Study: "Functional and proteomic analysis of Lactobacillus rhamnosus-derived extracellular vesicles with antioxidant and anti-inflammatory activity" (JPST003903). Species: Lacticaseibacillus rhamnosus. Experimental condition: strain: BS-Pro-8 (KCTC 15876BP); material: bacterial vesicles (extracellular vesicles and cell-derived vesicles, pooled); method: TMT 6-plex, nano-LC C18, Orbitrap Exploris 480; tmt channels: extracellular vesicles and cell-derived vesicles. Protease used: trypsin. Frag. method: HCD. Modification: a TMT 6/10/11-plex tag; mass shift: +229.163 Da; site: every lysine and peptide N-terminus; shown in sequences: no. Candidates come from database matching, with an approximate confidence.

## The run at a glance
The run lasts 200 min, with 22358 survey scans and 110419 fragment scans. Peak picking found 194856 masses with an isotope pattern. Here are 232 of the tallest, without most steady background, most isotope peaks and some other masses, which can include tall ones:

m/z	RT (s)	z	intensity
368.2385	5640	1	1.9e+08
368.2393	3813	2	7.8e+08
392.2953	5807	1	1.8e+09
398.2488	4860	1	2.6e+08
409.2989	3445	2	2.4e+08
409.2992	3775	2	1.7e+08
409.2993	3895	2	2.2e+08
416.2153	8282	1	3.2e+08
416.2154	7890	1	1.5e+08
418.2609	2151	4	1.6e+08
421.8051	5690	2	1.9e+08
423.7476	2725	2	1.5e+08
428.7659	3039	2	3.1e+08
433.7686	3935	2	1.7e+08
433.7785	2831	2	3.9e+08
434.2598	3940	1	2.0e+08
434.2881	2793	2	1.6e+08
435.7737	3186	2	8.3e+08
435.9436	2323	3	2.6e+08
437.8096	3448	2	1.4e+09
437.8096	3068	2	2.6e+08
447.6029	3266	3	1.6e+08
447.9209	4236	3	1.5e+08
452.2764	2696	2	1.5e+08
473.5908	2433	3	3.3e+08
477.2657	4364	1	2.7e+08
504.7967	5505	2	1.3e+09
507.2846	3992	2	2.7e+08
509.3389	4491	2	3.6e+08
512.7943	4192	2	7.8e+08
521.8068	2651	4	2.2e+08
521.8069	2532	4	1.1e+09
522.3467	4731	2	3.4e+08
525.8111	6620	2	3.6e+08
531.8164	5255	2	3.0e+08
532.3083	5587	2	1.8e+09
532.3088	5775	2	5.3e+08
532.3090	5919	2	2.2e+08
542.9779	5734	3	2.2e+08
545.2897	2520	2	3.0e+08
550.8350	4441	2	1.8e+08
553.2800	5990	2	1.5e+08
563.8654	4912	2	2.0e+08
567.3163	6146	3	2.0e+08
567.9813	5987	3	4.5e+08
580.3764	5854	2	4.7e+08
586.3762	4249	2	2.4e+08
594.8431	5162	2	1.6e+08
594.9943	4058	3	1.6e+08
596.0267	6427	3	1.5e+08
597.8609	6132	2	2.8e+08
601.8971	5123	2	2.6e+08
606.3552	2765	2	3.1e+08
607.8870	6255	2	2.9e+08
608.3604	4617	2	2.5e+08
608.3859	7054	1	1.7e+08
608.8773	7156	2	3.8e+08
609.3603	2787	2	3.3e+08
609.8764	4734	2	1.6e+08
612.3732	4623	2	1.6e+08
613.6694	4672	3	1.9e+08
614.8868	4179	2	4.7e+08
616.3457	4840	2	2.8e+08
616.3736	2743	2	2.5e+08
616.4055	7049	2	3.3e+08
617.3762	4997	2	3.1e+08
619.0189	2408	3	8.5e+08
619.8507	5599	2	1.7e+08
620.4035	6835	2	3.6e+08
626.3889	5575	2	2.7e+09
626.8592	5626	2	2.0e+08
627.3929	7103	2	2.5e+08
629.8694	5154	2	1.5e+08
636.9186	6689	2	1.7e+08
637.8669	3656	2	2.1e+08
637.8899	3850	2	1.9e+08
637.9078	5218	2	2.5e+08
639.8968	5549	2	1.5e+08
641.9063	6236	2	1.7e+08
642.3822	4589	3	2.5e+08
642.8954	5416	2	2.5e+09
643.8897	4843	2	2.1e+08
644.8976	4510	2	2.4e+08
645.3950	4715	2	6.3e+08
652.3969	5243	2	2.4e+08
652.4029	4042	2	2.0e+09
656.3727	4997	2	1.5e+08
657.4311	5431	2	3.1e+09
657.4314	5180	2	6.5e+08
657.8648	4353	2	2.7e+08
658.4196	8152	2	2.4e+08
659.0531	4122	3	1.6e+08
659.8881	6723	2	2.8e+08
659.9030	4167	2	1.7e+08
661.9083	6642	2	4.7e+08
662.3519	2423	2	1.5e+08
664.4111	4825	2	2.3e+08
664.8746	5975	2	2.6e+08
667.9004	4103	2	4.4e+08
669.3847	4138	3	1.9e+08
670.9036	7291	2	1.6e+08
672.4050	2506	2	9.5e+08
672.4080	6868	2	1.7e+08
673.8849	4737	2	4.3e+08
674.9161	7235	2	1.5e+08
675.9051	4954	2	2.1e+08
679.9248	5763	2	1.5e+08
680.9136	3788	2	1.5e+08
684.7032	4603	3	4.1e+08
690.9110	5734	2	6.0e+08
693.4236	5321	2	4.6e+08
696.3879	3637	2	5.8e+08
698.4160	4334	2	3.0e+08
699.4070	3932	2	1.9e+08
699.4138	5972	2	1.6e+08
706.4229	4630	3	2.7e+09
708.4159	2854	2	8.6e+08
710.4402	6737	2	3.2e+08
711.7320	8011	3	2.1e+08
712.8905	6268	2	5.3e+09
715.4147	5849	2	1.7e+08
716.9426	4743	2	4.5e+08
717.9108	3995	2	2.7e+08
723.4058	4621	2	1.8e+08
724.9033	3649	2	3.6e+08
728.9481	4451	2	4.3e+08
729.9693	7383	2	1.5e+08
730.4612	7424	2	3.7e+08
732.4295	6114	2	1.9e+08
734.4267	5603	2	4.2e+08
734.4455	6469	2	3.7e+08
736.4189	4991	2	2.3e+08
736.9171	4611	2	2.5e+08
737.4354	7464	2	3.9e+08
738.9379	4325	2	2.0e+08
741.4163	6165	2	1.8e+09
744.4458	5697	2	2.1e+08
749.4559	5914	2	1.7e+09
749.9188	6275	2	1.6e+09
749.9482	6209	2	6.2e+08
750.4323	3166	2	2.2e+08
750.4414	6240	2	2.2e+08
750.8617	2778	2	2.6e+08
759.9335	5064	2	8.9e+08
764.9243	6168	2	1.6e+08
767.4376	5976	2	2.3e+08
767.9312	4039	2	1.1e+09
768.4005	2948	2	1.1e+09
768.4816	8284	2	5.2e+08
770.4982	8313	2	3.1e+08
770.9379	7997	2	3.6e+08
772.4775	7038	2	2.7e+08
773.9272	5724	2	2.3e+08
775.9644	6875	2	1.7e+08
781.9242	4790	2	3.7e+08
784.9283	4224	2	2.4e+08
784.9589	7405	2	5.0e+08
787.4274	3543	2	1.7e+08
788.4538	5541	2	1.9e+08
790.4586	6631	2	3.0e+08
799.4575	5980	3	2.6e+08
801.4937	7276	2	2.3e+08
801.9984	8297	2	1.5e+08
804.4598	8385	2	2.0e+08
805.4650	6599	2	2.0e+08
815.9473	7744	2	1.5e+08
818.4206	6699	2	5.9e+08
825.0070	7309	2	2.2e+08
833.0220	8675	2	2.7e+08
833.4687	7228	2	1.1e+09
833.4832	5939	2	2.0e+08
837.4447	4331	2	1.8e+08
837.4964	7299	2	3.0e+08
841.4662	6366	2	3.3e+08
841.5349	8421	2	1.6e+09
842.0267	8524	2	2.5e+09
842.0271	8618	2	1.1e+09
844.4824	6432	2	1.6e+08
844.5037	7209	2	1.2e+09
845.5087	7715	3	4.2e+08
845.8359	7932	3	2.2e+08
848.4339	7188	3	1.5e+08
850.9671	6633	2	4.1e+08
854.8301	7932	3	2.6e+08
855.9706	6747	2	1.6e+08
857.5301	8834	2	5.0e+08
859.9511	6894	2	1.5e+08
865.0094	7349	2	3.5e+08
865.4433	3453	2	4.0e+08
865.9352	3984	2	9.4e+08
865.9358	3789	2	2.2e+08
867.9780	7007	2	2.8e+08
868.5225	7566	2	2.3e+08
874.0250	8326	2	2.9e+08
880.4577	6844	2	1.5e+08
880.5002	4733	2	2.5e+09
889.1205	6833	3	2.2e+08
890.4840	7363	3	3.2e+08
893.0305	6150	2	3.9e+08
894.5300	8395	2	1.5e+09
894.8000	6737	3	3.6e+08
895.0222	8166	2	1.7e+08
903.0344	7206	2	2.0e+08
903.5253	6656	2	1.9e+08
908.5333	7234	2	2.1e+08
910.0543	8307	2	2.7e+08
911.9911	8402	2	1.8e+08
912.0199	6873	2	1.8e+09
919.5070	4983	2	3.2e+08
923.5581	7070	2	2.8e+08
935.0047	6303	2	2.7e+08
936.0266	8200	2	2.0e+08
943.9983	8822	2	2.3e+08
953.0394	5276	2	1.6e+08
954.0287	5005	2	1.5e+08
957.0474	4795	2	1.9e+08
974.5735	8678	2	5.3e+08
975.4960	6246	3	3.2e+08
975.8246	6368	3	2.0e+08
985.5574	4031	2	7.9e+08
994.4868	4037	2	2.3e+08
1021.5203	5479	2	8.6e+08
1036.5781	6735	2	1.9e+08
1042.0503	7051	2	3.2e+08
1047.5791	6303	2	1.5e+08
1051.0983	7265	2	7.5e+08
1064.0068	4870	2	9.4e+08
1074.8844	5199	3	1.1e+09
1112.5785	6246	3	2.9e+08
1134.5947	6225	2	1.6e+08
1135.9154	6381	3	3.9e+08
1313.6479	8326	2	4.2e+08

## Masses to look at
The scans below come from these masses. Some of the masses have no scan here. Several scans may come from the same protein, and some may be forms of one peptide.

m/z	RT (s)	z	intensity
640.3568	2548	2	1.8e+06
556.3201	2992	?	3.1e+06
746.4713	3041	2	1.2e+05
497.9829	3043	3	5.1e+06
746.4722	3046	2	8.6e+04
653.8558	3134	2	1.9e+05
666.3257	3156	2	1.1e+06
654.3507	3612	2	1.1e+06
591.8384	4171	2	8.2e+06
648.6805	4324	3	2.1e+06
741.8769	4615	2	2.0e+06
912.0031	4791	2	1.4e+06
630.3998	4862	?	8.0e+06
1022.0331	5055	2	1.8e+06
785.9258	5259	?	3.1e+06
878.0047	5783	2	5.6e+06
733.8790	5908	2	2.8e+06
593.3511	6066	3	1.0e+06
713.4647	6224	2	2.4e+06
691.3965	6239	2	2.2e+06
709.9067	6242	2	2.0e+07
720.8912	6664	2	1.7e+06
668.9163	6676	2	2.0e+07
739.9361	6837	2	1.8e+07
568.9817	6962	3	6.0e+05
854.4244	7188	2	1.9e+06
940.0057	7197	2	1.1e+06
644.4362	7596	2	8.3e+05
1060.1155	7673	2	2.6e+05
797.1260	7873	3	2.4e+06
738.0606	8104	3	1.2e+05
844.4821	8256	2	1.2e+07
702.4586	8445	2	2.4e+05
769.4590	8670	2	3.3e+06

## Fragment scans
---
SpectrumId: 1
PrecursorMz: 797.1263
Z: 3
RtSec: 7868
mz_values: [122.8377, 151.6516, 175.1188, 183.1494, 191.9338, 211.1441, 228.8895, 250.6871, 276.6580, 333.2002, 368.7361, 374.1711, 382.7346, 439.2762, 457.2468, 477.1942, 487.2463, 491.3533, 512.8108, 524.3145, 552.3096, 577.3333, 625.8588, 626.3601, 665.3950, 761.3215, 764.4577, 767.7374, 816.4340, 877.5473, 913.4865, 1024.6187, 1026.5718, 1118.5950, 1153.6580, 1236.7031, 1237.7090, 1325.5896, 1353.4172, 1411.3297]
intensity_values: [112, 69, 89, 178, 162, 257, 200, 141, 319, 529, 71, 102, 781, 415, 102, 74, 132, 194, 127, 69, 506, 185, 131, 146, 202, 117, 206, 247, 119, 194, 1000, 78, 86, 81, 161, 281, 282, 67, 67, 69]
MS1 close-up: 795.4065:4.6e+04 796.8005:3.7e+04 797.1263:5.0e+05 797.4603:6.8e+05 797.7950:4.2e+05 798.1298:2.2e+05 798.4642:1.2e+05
Peptide call: ANHIVLFEPLIPANTGNIAR
Match confidence: secure
Next best: -
Marked peaks: y9 913.4865, b5^2 382.7346, b4^2 333.2002, b3 552.3096, b6^2 439.2762, b3^2 276.6580, y12 13C 1237.7090, y12 1236.7031, internal PL 211.1441, b5 764.4577, b4 665.3950, b6 877.5473, b8^2 577.3333, internal PL-CO 183.1494, b8 1153.6580, b9^2 13C 626.3601, b9^2 625.8588, b7^2 512.8108, y8 816.4340, y9^2 457.2468, internal FEP 374.1711, y1 175.1188, y10 1026.5718, b7 1024.6187, a3 524.3145

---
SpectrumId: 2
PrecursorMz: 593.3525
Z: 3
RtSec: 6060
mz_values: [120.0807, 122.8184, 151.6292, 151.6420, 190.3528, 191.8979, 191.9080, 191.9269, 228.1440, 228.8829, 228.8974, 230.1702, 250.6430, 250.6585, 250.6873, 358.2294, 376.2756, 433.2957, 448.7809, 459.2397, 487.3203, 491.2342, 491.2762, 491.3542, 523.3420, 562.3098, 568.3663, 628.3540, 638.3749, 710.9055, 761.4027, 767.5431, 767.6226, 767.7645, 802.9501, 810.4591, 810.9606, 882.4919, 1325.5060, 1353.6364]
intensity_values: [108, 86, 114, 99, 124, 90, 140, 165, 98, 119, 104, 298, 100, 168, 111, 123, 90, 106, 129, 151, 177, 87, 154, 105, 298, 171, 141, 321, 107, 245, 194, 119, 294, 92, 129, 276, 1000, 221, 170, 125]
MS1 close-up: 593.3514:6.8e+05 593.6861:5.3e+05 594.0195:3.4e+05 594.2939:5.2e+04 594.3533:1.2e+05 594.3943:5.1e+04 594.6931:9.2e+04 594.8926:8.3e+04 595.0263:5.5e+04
Peptide call: GAPIATRPFDFK
Match confidence: secure
Next best: -
Marked peaks: b10^2 628.3540, intact tag 230.1702, y2 523.3420, y10^2 710.9055, y5 882.4919, b4 568.3663, b7^2 448.7809, b2 358.2294, imm F 120.0807, y3 638.3749, y1 376.2756

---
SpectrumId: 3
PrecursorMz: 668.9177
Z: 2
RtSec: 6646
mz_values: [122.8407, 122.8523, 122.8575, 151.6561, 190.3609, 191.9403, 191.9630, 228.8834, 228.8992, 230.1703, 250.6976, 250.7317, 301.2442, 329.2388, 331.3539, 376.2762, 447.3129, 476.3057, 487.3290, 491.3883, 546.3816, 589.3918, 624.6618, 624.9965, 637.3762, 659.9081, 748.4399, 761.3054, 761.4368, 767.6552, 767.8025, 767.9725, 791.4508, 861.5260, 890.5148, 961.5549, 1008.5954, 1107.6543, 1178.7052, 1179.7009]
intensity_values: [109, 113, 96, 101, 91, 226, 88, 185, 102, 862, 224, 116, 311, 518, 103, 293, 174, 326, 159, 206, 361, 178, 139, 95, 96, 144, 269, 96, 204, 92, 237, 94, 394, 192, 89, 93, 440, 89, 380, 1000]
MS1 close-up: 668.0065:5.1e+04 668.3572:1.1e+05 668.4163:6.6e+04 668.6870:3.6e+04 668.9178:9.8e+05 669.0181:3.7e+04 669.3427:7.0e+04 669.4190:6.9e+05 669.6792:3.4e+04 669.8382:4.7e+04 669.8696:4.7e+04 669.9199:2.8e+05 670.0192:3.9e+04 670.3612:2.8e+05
Peptide call: VFLSDVAK
Match confidence: secure
Next best: -
Marked peaks: intact tag 230.1703, b1 329.2388, y7 1008.5954, b5 791.4508, y3 546.3816, b2 476.3057, a1 301.2442, y1 376.2762, y5 748.4399, y6 861.5260, b3 589.3918, y2 447.3129, p-H2O^2 659.9081, b7 961.5549, b6 890.5148

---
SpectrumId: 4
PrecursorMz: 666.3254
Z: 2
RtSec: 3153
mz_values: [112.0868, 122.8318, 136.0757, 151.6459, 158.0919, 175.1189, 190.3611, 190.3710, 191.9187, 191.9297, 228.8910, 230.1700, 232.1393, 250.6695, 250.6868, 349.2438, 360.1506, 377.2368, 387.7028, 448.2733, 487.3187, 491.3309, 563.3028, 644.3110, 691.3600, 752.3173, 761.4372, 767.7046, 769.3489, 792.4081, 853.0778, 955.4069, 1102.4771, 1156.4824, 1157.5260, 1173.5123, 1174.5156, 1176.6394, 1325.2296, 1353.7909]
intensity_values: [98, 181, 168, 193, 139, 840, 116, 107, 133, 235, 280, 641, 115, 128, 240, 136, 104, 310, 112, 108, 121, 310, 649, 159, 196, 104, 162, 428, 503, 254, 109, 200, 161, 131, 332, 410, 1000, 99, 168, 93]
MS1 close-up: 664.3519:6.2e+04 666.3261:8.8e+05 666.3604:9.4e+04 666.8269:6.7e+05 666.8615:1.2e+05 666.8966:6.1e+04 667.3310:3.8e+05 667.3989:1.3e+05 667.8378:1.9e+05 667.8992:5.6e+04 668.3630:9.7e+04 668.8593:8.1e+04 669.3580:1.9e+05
Peptide call: FADQTYSDR
Match confidence: secure
Next best: -
Marked peaks: y1 175.1189, b3 563.3028, intact tag 230.1700, y6 769.3489, b8 1157.5260, b1 377.2368, b5 792.4081, y8 955.4069, b4 691.3600, imm Y 136.0757, y1-NH3 158.0919, a1 349.2438, b2 448.2733, y3-NH3 360.1506, y6-NH3 752.3173, imm R-NH3 112.0868

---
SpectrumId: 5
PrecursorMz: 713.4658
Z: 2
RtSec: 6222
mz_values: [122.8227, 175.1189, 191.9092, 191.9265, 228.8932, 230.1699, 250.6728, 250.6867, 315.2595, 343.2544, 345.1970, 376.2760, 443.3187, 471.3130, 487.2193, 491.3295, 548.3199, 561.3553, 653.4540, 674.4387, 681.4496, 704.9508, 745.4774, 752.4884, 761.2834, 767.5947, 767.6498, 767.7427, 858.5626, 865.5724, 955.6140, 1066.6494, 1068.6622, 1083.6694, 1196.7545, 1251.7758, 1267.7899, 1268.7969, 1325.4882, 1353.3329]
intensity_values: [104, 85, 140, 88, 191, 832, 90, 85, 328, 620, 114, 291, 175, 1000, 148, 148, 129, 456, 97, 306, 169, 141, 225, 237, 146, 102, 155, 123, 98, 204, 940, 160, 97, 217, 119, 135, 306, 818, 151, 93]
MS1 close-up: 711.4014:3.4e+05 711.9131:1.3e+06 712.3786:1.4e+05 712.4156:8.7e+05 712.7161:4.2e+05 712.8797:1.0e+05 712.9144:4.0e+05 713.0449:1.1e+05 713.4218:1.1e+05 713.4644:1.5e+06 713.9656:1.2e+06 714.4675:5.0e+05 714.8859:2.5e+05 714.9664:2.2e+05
Peptide call: LQPLAIGQK
Match confidence: secure
Next best: -
Marked peaks: b2 471.3130, y7 955.6140, intact tag 230.1699, b1 343.2544, y3 561.3553, a1 315.2595, y4 674.4387, y1 376.2760, b5 752.4884, y5 745.4774, y8 1083.6694, b6 865.5724, a2 443.3187, b4 681.4496, y8-NH3 1066.6494, p-NH3^2 704.9508, y6 858.5626, a4 653.4540

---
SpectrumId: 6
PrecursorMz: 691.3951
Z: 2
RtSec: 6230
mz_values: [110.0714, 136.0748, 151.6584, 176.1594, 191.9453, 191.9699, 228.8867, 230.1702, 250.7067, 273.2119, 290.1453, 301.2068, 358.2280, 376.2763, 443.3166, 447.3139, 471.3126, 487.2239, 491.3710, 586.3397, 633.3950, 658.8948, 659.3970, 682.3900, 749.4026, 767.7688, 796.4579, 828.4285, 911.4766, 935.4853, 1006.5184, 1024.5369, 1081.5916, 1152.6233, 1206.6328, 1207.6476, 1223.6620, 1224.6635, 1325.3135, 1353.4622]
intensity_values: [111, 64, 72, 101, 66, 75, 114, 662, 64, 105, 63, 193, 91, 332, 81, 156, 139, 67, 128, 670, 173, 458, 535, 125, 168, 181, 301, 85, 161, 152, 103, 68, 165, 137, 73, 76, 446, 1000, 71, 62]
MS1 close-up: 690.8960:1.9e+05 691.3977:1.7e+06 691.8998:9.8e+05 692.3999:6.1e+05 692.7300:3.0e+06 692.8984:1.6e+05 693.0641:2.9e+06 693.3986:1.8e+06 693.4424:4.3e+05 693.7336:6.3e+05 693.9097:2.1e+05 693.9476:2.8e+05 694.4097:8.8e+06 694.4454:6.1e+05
Peptide call: AGLDYWAK
Match confidence: secure
Next best: -
Marked peaks: b4 586.3397, intact tag 230.1702, y1 376.2763, y4 796.4579, b1 301.2068, y3 633.3950, b5 749.4026, y7 1081.5916, y5 911.4766, y2 447.3139, b6 935.4853, b3 471.3126, p-H2O^2 682.3900, a1 273.2119, b7 1006.5184, b2 358.2280, a3 443.3166, imm Y 136.0748

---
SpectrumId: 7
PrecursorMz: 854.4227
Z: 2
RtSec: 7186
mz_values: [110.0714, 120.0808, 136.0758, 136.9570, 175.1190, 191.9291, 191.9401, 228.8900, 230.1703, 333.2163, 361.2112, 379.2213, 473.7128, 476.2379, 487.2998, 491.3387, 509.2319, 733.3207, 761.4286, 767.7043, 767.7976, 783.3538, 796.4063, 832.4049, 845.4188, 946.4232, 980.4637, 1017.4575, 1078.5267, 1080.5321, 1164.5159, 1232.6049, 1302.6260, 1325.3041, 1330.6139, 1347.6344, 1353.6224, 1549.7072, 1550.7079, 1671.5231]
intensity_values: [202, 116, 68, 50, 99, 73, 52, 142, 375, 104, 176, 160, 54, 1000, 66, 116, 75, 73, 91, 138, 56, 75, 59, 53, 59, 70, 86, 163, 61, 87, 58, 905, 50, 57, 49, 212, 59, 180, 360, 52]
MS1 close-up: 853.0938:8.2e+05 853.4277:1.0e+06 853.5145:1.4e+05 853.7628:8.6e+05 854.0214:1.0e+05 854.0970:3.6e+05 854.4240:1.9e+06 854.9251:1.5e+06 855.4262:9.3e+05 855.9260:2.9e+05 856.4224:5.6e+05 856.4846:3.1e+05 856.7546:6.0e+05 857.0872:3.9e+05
Peptide call: MN(+0.98)GSYYAFQAIGR
Match confidence: secure
Next best: -
Marked peaks: b2 476.2379, y11 1232.6049, intact tag 230.1703, y12 1347.6344, b1 361.2112, b7 1017.4575, imm F 120.0808, a1 333.2163, y1 175.1190, b5 783.3538, b6 946.4232, imm Y 136.0758, p-H2O^2 845.4188, b8 1164.5159, y12-NH3 1330.6139

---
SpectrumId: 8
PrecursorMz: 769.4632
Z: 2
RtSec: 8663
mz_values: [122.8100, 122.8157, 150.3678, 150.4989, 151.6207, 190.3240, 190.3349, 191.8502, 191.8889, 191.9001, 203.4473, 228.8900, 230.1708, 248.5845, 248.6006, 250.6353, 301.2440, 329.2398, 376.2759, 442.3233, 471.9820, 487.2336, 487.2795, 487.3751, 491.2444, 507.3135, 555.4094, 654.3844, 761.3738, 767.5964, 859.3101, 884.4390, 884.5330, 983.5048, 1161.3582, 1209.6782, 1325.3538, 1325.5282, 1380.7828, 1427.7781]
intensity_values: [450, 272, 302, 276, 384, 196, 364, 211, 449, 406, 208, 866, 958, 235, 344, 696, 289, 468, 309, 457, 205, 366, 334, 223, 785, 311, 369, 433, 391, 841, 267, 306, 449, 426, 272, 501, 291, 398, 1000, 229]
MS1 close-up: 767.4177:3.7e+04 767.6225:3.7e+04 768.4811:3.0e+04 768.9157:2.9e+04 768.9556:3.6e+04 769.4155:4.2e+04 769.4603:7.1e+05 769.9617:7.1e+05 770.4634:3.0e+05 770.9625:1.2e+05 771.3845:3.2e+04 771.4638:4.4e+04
Peptide call: VLIVDDFMK
Match confidence: probable
Next best: -
Marked peaks: intact tag 230.1708, y8 1209.6782, b1 329.2398, b2 442.3233, b6 884.5330, y3 654.3844, y6 983.5048, b3 555.4094, y2 507.3135, y1 376.2759, y5 884.4390, a1 301.2440

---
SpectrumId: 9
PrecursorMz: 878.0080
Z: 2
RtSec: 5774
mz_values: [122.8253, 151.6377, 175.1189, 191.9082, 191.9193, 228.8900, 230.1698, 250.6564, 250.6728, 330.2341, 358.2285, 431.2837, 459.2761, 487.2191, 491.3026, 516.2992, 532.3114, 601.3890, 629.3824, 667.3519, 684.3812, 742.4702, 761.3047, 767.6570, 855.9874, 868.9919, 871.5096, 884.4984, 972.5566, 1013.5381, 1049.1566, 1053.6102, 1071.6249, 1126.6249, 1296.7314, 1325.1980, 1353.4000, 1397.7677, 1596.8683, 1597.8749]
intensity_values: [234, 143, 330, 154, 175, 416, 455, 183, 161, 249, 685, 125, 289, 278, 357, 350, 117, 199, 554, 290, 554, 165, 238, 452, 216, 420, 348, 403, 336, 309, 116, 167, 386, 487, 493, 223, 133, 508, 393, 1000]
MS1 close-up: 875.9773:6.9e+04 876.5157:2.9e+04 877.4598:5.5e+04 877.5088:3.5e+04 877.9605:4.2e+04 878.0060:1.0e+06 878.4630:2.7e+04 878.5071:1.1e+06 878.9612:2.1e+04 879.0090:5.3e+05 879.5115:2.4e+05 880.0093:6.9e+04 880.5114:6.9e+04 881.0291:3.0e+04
Peptide call: QTGILETVPGAAGGVR
Match confidence: secure
Next best: -
Marked peaks: b1 358.2285, b4 629.3824, y8 684.3812, y15 1397.7677, b11 1296.7314, y12 1126.6249, intact tag 230.1698, p-H2O^2 868.9919, y10 884.4984, b8 1071.6249, b3 516.2992, b6 871.5096, b7 972.5566, y1 175.1189, y11 1013.5381, y8-NH3 667.3519, b2 459.2761, a1 330.2341, a4 601.3890, b8-H2O 1053.6102, b5 742.4702, a2 431.2837

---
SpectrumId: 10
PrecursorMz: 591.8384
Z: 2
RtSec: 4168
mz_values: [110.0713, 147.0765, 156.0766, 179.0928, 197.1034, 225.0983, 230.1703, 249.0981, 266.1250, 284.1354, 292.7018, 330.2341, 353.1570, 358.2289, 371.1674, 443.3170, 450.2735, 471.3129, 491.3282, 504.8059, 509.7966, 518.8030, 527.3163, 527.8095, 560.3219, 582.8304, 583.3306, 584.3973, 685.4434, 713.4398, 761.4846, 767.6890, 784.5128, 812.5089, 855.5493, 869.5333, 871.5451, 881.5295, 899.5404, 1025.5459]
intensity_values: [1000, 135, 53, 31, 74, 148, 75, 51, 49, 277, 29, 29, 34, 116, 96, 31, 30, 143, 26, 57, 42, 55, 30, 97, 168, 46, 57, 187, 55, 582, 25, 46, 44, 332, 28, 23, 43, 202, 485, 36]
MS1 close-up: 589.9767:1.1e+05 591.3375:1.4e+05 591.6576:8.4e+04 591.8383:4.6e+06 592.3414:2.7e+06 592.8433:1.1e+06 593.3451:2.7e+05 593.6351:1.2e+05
Peptide call: QLLEVSHQ
Match confidence: secure
Next best: -
Marked peaks: imm H 110.0713, b4 713.4398, b6 899.5404, b5 812.5089, y2 284.1354, b6-H2O 881.5295, b3 584.3973, internal SH 225.0983, b2 471.3129, y1 147.0765, b1 358.2289, y3 371.1674, intact tag 230.1703, internal SH-CO 197.1034, p-NH3^2 583.3306, a4 685.4434, b7^2 518.8030, y2-H2O 266.1250, p-H2O^2 582.8304, a5 784.5128, a6 871.5451, b7-H2O^2 509.7966, y3-H2O 353.1570, a2 443.3170, a1 330.2341

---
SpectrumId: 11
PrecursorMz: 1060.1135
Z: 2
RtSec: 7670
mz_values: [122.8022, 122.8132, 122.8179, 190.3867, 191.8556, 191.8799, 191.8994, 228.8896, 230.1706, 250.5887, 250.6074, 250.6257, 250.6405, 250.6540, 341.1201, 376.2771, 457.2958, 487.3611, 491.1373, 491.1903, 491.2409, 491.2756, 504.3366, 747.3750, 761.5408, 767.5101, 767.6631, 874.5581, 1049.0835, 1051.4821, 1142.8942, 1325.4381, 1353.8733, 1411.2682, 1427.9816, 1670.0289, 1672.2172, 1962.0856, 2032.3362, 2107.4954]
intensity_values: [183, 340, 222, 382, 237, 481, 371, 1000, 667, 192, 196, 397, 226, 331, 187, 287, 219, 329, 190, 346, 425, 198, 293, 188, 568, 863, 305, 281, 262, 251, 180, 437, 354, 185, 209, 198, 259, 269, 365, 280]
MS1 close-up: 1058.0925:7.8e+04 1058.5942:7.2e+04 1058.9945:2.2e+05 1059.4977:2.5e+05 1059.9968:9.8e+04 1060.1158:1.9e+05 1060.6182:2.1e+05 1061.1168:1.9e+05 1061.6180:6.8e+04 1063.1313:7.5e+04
Peptide call: LNGPETLYQIGSIQK
Match confidence: uncertain
Next best: -
Marked peaks: intact tag 230.1706, y2 504.3366, y1 376.2771, y6 874.5581, b2 457.2958

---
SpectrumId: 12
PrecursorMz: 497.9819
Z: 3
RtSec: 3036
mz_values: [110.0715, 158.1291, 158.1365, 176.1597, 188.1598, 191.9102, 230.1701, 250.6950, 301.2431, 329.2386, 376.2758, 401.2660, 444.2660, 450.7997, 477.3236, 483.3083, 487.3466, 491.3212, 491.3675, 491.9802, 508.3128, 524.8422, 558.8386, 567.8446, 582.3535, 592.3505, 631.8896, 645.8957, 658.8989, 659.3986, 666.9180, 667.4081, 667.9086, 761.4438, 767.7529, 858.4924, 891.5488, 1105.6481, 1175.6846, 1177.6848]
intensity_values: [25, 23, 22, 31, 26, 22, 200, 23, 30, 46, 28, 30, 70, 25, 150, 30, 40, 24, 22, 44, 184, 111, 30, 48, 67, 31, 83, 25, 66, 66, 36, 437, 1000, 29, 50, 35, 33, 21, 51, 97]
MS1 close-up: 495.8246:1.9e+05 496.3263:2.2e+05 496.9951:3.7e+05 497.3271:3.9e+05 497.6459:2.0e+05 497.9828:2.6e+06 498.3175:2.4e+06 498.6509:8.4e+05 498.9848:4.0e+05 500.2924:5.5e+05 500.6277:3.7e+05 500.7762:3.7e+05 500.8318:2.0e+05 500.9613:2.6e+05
Peptide call: VDKVDTK
Match confidence: secure
Next best: -
Marked peaks: intact tag 230.1701, b5^2 508.3128, y2 477.3236, y5^2 524.8422, b2 444.2660, y6^2 582.3535, b1 329.2386, p-H2O^3 491.9802, y3 592.3505, b3^2 401.2660, b6^2 558.8386, a1 301.2431, y1 376.2758, b4^2 450.7997

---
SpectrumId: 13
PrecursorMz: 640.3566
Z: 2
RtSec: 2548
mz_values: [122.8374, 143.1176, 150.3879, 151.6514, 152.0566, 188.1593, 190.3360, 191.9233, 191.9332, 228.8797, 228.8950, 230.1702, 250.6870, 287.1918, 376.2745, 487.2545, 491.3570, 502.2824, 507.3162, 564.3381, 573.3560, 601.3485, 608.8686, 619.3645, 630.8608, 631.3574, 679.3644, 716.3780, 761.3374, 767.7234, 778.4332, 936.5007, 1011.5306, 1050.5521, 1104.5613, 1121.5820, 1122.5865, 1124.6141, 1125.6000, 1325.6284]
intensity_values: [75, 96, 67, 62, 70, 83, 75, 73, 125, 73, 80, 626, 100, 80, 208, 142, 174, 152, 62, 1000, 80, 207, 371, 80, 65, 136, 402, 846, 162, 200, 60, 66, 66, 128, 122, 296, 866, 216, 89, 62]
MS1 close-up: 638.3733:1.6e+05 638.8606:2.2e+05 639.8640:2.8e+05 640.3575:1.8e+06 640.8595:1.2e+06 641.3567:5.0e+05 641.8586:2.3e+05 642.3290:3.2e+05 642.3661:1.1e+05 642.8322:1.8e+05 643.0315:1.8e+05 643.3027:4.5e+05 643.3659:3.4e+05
Peptide call: GGGTVN(+0.98)GMK
Match confidence: secure
Next best: -
Marked peaks: y3 564.3381, b6 716.3780, intact tag 230.1702, y4 679.3644, y1 376.2745, b5 601.3485, b4 502.2824, p-H2O^2 631.3574, a5 573.3560, b1 287.1918, y7 936.5007, y2 507.3162, y5 778.4332

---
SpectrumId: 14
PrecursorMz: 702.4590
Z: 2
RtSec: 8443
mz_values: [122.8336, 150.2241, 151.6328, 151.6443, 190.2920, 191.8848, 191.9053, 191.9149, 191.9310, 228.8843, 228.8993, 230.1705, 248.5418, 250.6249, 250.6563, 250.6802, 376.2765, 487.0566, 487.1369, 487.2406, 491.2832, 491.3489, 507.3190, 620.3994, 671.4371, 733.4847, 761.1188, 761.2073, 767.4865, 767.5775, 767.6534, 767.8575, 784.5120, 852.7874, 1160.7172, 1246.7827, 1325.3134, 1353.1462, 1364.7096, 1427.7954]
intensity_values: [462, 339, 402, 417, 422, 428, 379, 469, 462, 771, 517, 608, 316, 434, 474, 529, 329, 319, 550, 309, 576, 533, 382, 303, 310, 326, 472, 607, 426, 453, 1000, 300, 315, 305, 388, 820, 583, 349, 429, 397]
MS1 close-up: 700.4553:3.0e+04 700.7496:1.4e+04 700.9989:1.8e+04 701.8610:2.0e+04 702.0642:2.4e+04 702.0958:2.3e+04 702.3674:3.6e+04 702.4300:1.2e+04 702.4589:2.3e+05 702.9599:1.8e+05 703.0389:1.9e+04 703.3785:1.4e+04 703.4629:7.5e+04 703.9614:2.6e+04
Peptide call: GLTAVLLMK
Match confidence: probable
Next best: -
Marked peaks: intact tag 230.1705, y2 507.3190, y1 376.2765, y4 733.4847, b6 784.5120, b5 671.4371, y3 620.3994

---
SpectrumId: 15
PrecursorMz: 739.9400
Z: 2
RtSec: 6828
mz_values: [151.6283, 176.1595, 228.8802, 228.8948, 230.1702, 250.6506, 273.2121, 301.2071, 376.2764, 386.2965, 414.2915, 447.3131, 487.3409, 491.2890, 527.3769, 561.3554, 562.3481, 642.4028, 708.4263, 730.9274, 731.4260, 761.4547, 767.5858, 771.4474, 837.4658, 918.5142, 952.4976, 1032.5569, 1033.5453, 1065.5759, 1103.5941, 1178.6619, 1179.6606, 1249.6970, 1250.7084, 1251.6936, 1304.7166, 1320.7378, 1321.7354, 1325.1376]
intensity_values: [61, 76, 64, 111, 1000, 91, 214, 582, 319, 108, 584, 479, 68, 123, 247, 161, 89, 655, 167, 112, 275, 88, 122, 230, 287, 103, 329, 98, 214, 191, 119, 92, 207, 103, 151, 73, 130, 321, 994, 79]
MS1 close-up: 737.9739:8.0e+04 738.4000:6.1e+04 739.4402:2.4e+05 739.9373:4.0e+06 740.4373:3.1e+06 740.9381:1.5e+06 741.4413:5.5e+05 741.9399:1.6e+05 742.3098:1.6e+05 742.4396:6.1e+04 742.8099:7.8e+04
Peptide call: ALIDEFNAK
Match confidence: secure
Next best: -
Marked peaks: intact tag 230.1702, b4 642.4028, b2 414.2915, b1 301.2071, y2 447.3131, y6 952.4976, y1 376.2764, y5 837.4658, p-NH3^2 731.4260, b3 527.3769, b5 771.4474, a1 273.2121, y7 1065.5759, y4 708.4263, y3 561.3554, b8 1103.5941, p-H2O^2 730.9274, a2 386.2965, b6 918.5142, b7 1032.5569, y8 1178.6619

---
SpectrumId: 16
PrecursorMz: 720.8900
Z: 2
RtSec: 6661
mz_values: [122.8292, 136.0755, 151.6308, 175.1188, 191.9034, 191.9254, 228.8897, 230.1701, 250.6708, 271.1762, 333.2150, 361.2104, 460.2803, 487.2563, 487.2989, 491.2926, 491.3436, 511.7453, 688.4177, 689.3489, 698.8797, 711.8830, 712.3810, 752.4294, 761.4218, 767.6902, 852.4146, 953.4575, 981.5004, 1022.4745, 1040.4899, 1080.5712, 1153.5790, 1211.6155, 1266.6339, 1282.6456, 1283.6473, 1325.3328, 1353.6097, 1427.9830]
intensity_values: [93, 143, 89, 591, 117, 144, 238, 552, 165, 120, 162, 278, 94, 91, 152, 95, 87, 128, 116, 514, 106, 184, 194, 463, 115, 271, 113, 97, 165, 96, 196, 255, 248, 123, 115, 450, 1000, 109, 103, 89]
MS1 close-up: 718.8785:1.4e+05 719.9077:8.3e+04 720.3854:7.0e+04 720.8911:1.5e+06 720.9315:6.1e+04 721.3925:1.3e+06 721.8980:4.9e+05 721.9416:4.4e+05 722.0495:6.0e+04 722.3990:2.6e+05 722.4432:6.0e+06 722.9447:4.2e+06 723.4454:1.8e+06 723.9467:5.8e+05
Peptide call: MVNDYTSLIR
Match confidence: secure
Next best: -
Marked peaks: y1 175.1188, intact tag 230.1701, b4 689.3489, y6 752.4294, b1 361.2104, y9 1080.5712, b8 1153.5790, b7 1040.4899, p-NH3^2 712.3810, p-H2O^2 711.8830, y8 981.5004, a1 333.2150, imm Y 136.0755, y2-NH3 271.1762, b5 852.4146, b6 953.4575, b7-H2O 1022.4745, b2 460.2803

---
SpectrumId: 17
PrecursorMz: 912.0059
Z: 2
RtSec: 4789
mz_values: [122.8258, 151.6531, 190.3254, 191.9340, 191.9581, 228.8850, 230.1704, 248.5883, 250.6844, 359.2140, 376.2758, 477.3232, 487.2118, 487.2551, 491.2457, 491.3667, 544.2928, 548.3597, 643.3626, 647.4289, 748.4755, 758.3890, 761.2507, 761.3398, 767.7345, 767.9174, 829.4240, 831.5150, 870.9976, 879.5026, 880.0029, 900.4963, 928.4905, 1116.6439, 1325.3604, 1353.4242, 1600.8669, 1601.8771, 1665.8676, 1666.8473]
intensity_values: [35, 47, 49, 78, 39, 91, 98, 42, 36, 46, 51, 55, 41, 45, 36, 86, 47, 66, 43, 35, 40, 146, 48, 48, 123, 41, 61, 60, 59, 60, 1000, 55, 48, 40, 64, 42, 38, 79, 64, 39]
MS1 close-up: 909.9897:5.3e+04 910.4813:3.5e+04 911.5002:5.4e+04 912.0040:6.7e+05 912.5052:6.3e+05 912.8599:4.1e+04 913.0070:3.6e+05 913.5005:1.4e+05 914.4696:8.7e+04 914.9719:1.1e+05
Peptide call: EANVDAVM(+15.99)TVATK
Match confidence: secure
Next best: -
Marked peaks: p-CH4SO^2 880.0029, b5 758.3890, intact tag 230.1704, y3 548.3597, b6 829.4240, y6-CH4SO 831.5150, y2 477.3232, a7 900.4963, y1 376.2758, b7 928.4905, b3 544.2928, b1 359.2140, b4 643.3626, y9-CH4SO 1116.6439, y5 748.4755, y4 647.4289

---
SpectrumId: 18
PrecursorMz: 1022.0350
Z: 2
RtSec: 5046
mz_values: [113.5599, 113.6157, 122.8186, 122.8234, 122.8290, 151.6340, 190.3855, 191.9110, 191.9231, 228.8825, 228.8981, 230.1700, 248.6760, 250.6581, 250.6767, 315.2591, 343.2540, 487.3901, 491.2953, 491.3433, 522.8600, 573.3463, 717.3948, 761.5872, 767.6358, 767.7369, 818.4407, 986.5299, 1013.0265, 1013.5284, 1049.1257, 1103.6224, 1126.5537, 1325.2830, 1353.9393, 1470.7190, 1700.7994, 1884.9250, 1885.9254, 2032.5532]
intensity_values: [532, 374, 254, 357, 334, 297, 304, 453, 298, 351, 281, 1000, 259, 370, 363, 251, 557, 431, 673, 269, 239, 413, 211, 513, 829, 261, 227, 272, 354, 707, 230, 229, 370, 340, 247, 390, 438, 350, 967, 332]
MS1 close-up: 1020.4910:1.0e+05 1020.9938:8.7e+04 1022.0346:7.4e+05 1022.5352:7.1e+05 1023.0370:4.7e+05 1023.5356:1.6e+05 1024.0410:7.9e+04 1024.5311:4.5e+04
Peptide call: ITEGSTVSVNYVSGSSAR
Match confidence: probable
Next best: -
Marked peaks: intact tag 230.1700, p-NH3^2 1013.5284, b1 343.2540, y17 1700.7994, b3 573.3463, y15 1470.7190, y11 1126.5537, p-H2O^2 1013.0265, b8-H2O 986.5299, a1 315.2591, b9 1103.6224, b6 818.4407, b5 717.3948

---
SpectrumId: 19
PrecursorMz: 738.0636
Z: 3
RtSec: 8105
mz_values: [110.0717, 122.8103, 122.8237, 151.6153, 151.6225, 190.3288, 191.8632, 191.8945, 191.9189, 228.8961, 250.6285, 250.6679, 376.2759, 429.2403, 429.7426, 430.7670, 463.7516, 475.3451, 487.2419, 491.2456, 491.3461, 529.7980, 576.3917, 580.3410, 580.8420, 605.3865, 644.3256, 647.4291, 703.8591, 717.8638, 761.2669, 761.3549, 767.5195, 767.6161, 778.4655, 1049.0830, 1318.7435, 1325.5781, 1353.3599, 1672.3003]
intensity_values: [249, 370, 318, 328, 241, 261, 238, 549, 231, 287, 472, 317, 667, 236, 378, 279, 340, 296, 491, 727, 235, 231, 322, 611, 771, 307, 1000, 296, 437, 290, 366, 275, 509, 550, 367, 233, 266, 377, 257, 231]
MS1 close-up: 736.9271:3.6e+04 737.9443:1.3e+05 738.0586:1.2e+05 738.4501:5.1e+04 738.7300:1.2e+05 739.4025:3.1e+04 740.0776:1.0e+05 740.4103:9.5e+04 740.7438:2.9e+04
Peptide call: IVYHDSLDDFMATVK
Match confidence: secure
Next best: -
Marked peaks: b9^2 644.3256, y1 376.2759, y5 778.4655, b6-H2O^2 463.7516, y3 576.3917, b3 605.3865, y2 475.3451, y4 647.4291, b10^2 717.8638, imm H 110.0717, b5^2 429.2403

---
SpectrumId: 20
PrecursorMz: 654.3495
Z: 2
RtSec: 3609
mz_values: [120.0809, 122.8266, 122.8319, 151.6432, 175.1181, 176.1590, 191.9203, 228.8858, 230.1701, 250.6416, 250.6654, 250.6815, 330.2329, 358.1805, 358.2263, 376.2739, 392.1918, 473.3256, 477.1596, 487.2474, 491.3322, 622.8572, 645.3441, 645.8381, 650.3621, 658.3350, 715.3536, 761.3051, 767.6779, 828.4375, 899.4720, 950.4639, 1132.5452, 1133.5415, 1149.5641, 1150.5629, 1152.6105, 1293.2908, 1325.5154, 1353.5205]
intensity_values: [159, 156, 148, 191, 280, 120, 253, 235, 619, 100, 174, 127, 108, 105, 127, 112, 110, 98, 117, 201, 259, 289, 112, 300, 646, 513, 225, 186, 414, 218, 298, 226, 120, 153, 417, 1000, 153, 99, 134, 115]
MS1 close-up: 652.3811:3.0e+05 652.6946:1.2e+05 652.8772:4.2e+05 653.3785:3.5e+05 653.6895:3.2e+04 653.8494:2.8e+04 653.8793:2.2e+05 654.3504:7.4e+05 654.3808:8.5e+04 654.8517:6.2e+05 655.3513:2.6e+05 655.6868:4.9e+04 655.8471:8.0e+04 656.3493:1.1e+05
Peptide call: QADNGLAFSR
Match confidence: probable
Next best: -
Marked peaks: y6 650.3621, intact tag 230.1701, b4 658.3350, p-NH3^2 645.8381, b7 899.4720, y1 175.1181, y9 950.4639, b5 715.3536, b6 828.4375, imm F 120.0809, b1 358.2263, p-H2O^2 645.3441, y3-NH3 392.1918, a1 330.2329

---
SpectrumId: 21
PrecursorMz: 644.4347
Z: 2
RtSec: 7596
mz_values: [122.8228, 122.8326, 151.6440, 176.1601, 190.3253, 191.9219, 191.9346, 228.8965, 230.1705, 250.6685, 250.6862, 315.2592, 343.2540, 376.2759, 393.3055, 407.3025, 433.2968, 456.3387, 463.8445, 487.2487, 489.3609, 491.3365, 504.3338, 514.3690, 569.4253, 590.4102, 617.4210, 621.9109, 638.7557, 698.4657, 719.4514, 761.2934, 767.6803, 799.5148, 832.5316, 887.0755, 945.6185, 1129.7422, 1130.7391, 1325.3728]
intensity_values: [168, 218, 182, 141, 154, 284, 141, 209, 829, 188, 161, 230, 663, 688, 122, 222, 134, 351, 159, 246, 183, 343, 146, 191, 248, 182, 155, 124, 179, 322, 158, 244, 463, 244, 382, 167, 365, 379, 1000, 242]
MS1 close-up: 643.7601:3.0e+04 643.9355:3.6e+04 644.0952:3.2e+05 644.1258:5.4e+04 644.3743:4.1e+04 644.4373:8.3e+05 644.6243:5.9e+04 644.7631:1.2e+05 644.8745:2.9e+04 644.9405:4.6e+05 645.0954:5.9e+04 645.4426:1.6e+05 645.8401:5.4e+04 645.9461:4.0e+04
Peptide call: LILETIK
Match confidence: secure
Next best: -
Marked peaks: intact tag 230.1705, y1 376.2759, b1 343.2540, y5 832.5316, y6 945.6185, b2 456.3387, b4 698.4657, b3 569.4253, b5 799.5148, a1 315.2592, y2 489.3609, y3 590.4102, y4 719.4514

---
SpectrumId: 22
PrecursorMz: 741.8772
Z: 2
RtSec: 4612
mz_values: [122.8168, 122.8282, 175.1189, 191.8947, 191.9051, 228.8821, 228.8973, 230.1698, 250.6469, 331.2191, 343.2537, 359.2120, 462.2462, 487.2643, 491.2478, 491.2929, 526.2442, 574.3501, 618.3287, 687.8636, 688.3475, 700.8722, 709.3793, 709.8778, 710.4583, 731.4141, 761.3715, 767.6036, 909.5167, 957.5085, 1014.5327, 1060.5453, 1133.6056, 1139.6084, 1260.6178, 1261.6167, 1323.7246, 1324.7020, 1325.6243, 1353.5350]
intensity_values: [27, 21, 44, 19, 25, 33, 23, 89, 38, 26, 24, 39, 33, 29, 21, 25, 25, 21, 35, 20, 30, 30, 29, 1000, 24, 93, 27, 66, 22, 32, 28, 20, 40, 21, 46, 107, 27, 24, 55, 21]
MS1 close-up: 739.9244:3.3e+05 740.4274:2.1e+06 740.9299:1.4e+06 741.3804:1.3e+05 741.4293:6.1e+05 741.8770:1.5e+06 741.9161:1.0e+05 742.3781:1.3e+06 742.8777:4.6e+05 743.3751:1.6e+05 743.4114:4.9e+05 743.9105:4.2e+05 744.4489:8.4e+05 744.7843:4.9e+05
Peptide call: ETTGLPEGFM(+15.99)R
Match confidence: probable
Next best: -
Marked peaks: p-CH4SO^2 709.8778, b5 731.4141, intact tag 230.1698, y1 175.1189, b1 359.2120, b4 618.3287, y4-CH4SO 462.2462, b7 957.5085, b8 1014.5327, a1 331.2191, y4 526.2442, y10-CH4SO 1060.5453

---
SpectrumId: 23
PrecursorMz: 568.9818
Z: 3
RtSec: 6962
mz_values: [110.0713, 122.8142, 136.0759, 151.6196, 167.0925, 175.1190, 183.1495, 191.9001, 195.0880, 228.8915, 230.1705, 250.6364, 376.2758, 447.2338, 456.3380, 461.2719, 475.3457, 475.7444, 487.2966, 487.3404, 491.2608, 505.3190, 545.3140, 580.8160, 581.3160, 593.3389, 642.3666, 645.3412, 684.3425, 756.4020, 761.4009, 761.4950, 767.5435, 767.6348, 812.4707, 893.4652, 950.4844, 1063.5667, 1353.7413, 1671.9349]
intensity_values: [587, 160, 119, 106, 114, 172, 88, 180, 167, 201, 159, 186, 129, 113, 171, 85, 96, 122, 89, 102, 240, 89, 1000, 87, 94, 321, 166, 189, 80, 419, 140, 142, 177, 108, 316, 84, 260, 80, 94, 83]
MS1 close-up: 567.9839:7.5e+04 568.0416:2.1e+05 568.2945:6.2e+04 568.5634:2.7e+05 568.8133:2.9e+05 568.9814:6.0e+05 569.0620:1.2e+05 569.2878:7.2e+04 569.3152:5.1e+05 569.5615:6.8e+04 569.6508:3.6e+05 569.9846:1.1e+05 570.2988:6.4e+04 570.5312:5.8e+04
Peptide call: LSDPIGHYFTGIR
Match confidence: secure
Next best: -
Marked peaks: b3 545.3140, imm H 110.0713, y6 756.4020, y5 593.3389, b6 812.4707, y8 950.4844, y1 175.1190, internal GH 195.0880, b4 642.3666, intact tag 230.1705, y8^2 475.7444, imm Y 136.0759, internal GH-CO 167.0925, y7^2 447.2338, y10^2 13C 581.3160, y10^2 580.8160, y7 893.4652, y9 1063.5667

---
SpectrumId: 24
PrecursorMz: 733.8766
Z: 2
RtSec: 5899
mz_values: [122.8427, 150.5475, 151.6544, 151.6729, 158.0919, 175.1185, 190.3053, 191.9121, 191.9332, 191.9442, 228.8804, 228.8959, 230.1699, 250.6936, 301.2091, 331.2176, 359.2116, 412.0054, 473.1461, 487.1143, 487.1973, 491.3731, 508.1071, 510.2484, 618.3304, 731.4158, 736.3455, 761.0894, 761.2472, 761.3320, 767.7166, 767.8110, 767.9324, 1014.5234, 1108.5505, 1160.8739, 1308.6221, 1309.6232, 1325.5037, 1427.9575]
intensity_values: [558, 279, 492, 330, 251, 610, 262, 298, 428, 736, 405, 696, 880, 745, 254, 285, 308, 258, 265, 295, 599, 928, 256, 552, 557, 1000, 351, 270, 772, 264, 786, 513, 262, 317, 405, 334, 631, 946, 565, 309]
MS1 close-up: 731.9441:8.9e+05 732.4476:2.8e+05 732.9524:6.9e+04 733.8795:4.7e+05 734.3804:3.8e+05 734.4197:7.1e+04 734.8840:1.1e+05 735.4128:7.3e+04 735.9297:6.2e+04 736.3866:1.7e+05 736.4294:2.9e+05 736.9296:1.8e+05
Compared with scan 22, this peptide measures about 16.00 Da lighter. Recurring here: scan 22's b1, b4, b5, b8 and y1. Moved by the same mass: scan 22's y4 to 510.2484.
Peptide call: ETTGLPEGFMR
Match confidence: secure
Next best: -
Marked peaks: b5 731.4158, intact tag 230.1699, y1 175.1185, b4 618.3304, y4 510.2484, y10 1108.5505, y6 736.3455, b8 1014.5234, b1 359.2116, a1 331.2176, y1-NH3 158.0919

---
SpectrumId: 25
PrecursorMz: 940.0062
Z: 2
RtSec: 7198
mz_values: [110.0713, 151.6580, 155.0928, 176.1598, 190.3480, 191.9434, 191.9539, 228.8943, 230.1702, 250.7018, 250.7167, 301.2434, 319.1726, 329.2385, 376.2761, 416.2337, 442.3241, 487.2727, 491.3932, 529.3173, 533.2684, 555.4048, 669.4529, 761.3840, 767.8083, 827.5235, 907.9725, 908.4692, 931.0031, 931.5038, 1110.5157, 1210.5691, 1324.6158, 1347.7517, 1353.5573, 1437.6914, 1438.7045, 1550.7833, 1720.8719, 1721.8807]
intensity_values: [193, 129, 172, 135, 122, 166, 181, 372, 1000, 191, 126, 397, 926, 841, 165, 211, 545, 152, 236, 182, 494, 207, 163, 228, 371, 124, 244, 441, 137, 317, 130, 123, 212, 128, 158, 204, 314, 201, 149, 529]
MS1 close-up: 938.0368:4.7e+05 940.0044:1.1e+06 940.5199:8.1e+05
Peptide call: VILNTGLGYADVDSGR
Match confidence: probable
Next best: -
Marked peaks: intact tag 230.1702, y3 319.1726, b1 329.2385, b2 442.3241, y5 533.2684, a1 301.2434, p-NH3^2 931.5038, y14 13C 1438.7045, y13 1324.6158, b3 555.4048, y14 1437.6914, y15 1550.7833, b4 669.4529, p-H2O^2 931.0031, b6 827.5235, y12 1210.5691

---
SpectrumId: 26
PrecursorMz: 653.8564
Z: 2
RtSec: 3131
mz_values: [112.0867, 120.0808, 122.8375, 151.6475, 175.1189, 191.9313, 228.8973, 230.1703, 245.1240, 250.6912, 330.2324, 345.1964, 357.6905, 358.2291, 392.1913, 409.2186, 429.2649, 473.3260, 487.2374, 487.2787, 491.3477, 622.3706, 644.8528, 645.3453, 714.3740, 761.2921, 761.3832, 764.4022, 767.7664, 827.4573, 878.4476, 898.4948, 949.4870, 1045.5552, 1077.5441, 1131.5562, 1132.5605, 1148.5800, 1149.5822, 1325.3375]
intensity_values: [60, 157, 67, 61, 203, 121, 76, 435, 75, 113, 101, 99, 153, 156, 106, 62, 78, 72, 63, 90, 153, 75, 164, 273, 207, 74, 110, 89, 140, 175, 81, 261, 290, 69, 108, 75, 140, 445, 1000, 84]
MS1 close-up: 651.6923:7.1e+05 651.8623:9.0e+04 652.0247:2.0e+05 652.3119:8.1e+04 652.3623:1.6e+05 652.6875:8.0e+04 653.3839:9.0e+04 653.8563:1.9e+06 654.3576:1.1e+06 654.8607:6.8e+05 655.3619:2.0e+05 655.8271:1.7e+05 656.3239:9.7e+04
Peptide call: QANNGLAFSR
Match confidence: secure
Next best: -
Marked peaks: intact tag 230.1703, y9 949.4870, p-NH3^2 645.3453, b7 898.4948, b5 714.3740, y1 175.1189, b6 827.4573, p-H2O^2 644.8528, imm F 120.0808, b1 358.2291, y3-NH3 392.1913, a1 330.2324, y7 764.4022, y8 878.4476, b2 429.2649, y2-NH3 245.1240, b8 1045.5552, y3 409.2186, imm R-NH3 112.0867

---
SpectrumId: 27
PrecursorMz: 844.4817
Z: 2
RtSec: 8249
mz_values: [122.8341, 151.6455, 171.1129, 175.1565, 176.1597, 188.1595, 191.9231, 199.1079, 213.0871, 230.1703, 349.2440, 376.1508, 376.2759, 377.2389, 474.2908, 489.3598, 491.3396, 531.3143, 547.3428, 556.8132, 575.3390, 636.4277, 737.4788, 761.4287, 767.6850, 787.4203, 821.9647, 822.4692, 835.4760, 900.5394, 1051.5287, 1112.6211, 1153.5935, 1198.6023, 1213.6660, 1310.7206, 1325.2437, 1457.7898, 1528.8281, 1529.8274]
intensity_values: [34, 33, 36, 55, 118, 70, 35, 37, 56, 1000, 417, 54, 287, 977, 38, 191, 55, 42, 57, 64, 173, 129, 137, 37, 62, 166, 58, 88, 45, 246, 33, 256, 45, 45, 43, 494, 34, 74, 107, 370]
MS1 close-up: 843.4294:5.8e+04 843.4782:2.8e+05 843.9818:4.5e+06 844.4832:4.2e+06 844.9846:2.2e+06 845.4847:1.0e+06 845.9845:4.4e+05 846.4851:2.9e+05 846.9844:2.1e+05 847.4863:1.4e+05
Peptide call: FPTPDYTFLK at M+1
Match confidence: secure
Next best: -
Marked peaks: intact tag 230.1703, b1 377.2389, y9 1310.7206, a1 349.2440, y1 376.2759, y7 1112.6211, y5 900.5394, y2 489.3598, b3 575.3390, b5 787.4203, y4 737.4788, y3 636.4277, y7^2 556.8132, a3 547.3428, internal PD 213.0871, internal PDY 376.1508, b8 1198.6023, y8 1213.6660, b2 474.2908, internal PT 199.1079, internal PT-CO 171.1129, b7 1051.5287

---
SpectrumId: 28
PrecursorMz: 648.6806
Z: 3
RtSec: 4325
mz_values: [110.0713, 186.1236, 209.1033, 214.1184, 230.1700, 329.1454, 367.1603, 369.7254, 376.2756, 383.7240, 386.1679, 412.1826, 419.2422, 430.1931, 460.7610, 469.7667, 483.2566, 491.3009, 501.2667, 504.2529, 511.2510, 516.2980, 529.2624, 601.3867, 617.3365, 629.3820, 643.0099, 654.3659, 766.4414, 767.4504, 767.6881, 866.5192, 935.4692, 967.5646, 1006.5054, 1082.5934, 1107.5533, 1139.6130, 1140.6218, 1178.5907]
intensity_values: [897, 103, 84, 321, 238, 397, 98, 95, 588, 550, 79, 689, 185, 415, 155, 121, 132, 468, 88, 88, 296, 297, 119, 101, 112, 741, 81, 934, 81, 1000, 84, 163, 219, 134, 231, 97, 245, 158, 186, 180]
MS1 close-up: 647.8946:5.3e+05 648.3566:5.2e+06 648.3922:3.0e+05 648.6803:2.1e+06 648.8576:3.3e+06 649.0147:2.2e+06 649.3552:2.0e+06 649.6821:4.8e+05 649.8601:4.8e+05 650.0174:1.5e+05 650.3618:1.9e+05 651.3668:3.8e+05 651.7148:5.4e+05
Peptide call: ANTLHATAGNFLSQNR
Match confidence: secure
Next best: -
Marked peaks: imm H 110.0713, b4 629.3820, b5^2 383.7240, b3 516.2980, y10 1107.5533, intact tag 230.1700, y9 1006.5054, y8 935.4692, b6^2 419.2422, y11 1178.5907, b7-H2O^2 460.7610, b7^2 469.7667, y5 617.3365, a4 601.3867, y4 504.2529, p-NH3^3 643.0099, b5 766.4414

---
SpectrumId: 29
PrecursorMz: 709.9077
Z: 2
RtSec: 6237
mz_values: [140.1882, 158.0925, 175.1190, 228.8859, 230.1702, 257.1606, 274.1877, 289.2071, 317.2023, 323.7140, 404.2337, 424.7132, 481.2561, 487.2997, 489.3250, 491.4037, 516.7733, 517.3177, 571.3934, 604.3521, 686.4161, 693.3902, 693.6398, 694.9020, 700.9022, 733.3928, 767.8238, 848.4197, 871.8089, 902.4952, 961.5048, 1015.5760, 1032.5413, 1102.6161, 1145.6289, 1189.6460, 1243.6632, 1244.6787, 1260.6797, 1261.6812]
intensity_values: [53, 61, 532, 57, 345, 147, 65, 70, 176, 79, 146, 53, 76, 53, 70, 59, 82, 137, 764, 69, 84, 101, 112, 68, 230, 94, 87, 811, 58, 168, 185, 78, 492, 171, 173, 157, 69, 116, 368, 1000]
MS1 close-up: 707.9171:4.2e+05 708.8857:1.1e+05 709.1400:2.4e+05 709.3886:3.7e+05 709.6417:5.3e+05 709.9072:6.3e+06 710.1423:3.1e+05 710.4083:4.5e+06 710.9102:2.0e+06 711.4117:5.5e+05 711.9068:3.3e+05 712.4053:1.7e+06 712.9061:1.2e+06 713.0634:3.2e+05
Peptide call: SSISEDLAIVR
Match confidence: secure
Next best: -
Marked peaks: b6 848.4197, y5 571.3934, y1 175.1190, b8 1032.5413, intact tag 230.1702, p-H2O^2 700.9022, b7 961.5048, b1 317.2023, b9 1145.6289, y10 1102.6161, y8 902.4952, y2-NH3 257.1606, b2 404.2337, b3 517.3177, b5 733.3928, y6 686.4161, y9 1015.5760, a1 289.2071, a3 489.3250, b4 604.3521, y2 274.1877, y1-NH3 158.0925

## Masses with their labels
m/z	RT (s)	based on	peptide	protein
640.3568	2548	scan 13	GGGTVN(+0.98)GMK	purR
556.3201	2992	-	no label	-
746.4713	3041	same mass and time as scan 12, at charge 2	VDKVDTK	purR
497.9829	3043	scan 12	VDKVDTK	purR
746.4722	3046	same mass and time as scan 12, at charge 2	VDKVDTK	purR
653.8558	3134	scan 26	QANNGLAFSR	Amino acid permease (A0AAP8LVY9)
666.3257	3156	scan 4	FADQTYSDR	trmL
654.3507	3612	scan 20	QADNGLAFSR	Amino acid permease (A0AAP8LVY9) (or a close relative)
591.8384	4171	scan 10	QLLEVSHQ	purR
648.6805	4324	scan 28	ANTLHATAGNFLSQNR	purR
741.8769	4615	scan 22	ETTGLPEGFM(+15.99)R	trmL
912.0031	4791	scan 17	EANVDAVM(+15.99)TVATK	purR
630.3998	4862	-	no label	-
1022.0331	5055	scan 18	ITEGSTVSVNYVSGSSAR	purR
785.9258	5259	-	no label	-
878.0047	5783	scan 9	QTGILETVPGAAGGVR	purR
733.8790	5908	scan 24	ETTGLPEGFMR	trmL
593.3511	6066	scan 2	GAPIATRPFDFK	Amino acid permease (A0AAP8LVY9)
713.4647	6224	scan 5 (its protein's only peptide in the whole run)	LQPLAIGQK	Bacteriocin immunity protein (A0A508YPN0) (rests on one peptide)
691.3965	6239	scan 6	AGLDYWAK	trmL
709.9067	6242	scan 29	SSISEDLAIVR	purR
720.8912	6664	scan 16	MVNDYTSLIR	purR
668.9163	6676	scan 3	VFLSDVAK	Amino acid permease (A0AAP8LVY9)
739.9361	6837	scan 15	ALIDEFNAK	purR
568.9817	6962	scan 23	LSDPIGHYFTGIR	Beta-lactamase family protein (A0A7Y7UJ69)
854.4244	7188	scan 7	MN(+0.98)GSYYAFQAIGR	Amino acid permease (A0AAP8LVY9)
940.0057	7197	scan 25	VILNTGLGYADVDSGR	Beta-lactamase family protein (A0A7Y7UJ69)
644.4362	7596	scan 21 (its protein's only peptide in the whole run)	LILETIK	ABC transporter ATP-binding protein (A0A7Y7QDJ3) (rests on one peptide)
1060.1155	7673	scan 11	LNGPETLYQIGSIQK (uncertain)	Beta-lactamase family protein (A0A7Y7UJ69), if the peptide is right
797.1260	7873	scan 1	ANHIVLFEPLIPANTGNIAR	trmL
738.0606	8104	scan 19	IVYHDSLDDFMATVK	trmL
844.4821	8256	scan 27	FPTPDYTFLK at M+1	Amino acid permease (A0AAP8LVY9)
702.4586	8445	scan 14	GLTAVLLMK	Beta-lactamase family protein (A0A7Y7UJ69)
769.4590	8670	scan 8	VLIVDDFMK	purR

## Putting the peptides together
- Scans 1, 4, 6, 19, 22 and 24: 5 peptides of Putative tRNA (cytidine(34)-2'-O)-methyltransferase (trmL, A0A1Y0DUL0). These scans cover residues 2-21, 48-55, 58-72, 83-91 and 107-117 of its 169 residues.
- Scans 2, 3, 7, 20, 26 and 27: 6 peptides of Amino acid permease (CYJ91_08915, A0AAP8LVY9). These scans cover residues 185-196, 276-288, 322-329, 405-414 and 478-487 of its 556 residues. 1 of the peptides could also come from a close relative.
- Scans 8, 9, 10, 12, 13, 15, 16, 17, 18, 28 and 29: 11 peptides of Pur operon repressor (purR, A0AAP7FXN5). These scans cover residues 38-48, 55-70, 128-140, 165-182, 199-225 and 242-282 of its 282 residues.
- Scans 14, 23 and 25: 3 peptides of Beta-lactamase family protein (HWN39_06035, A0A7Y7UJ69). These scans cover residues 112-127, 143-151 and 160-172 of its 398 residues. Scan 11 may belong here too.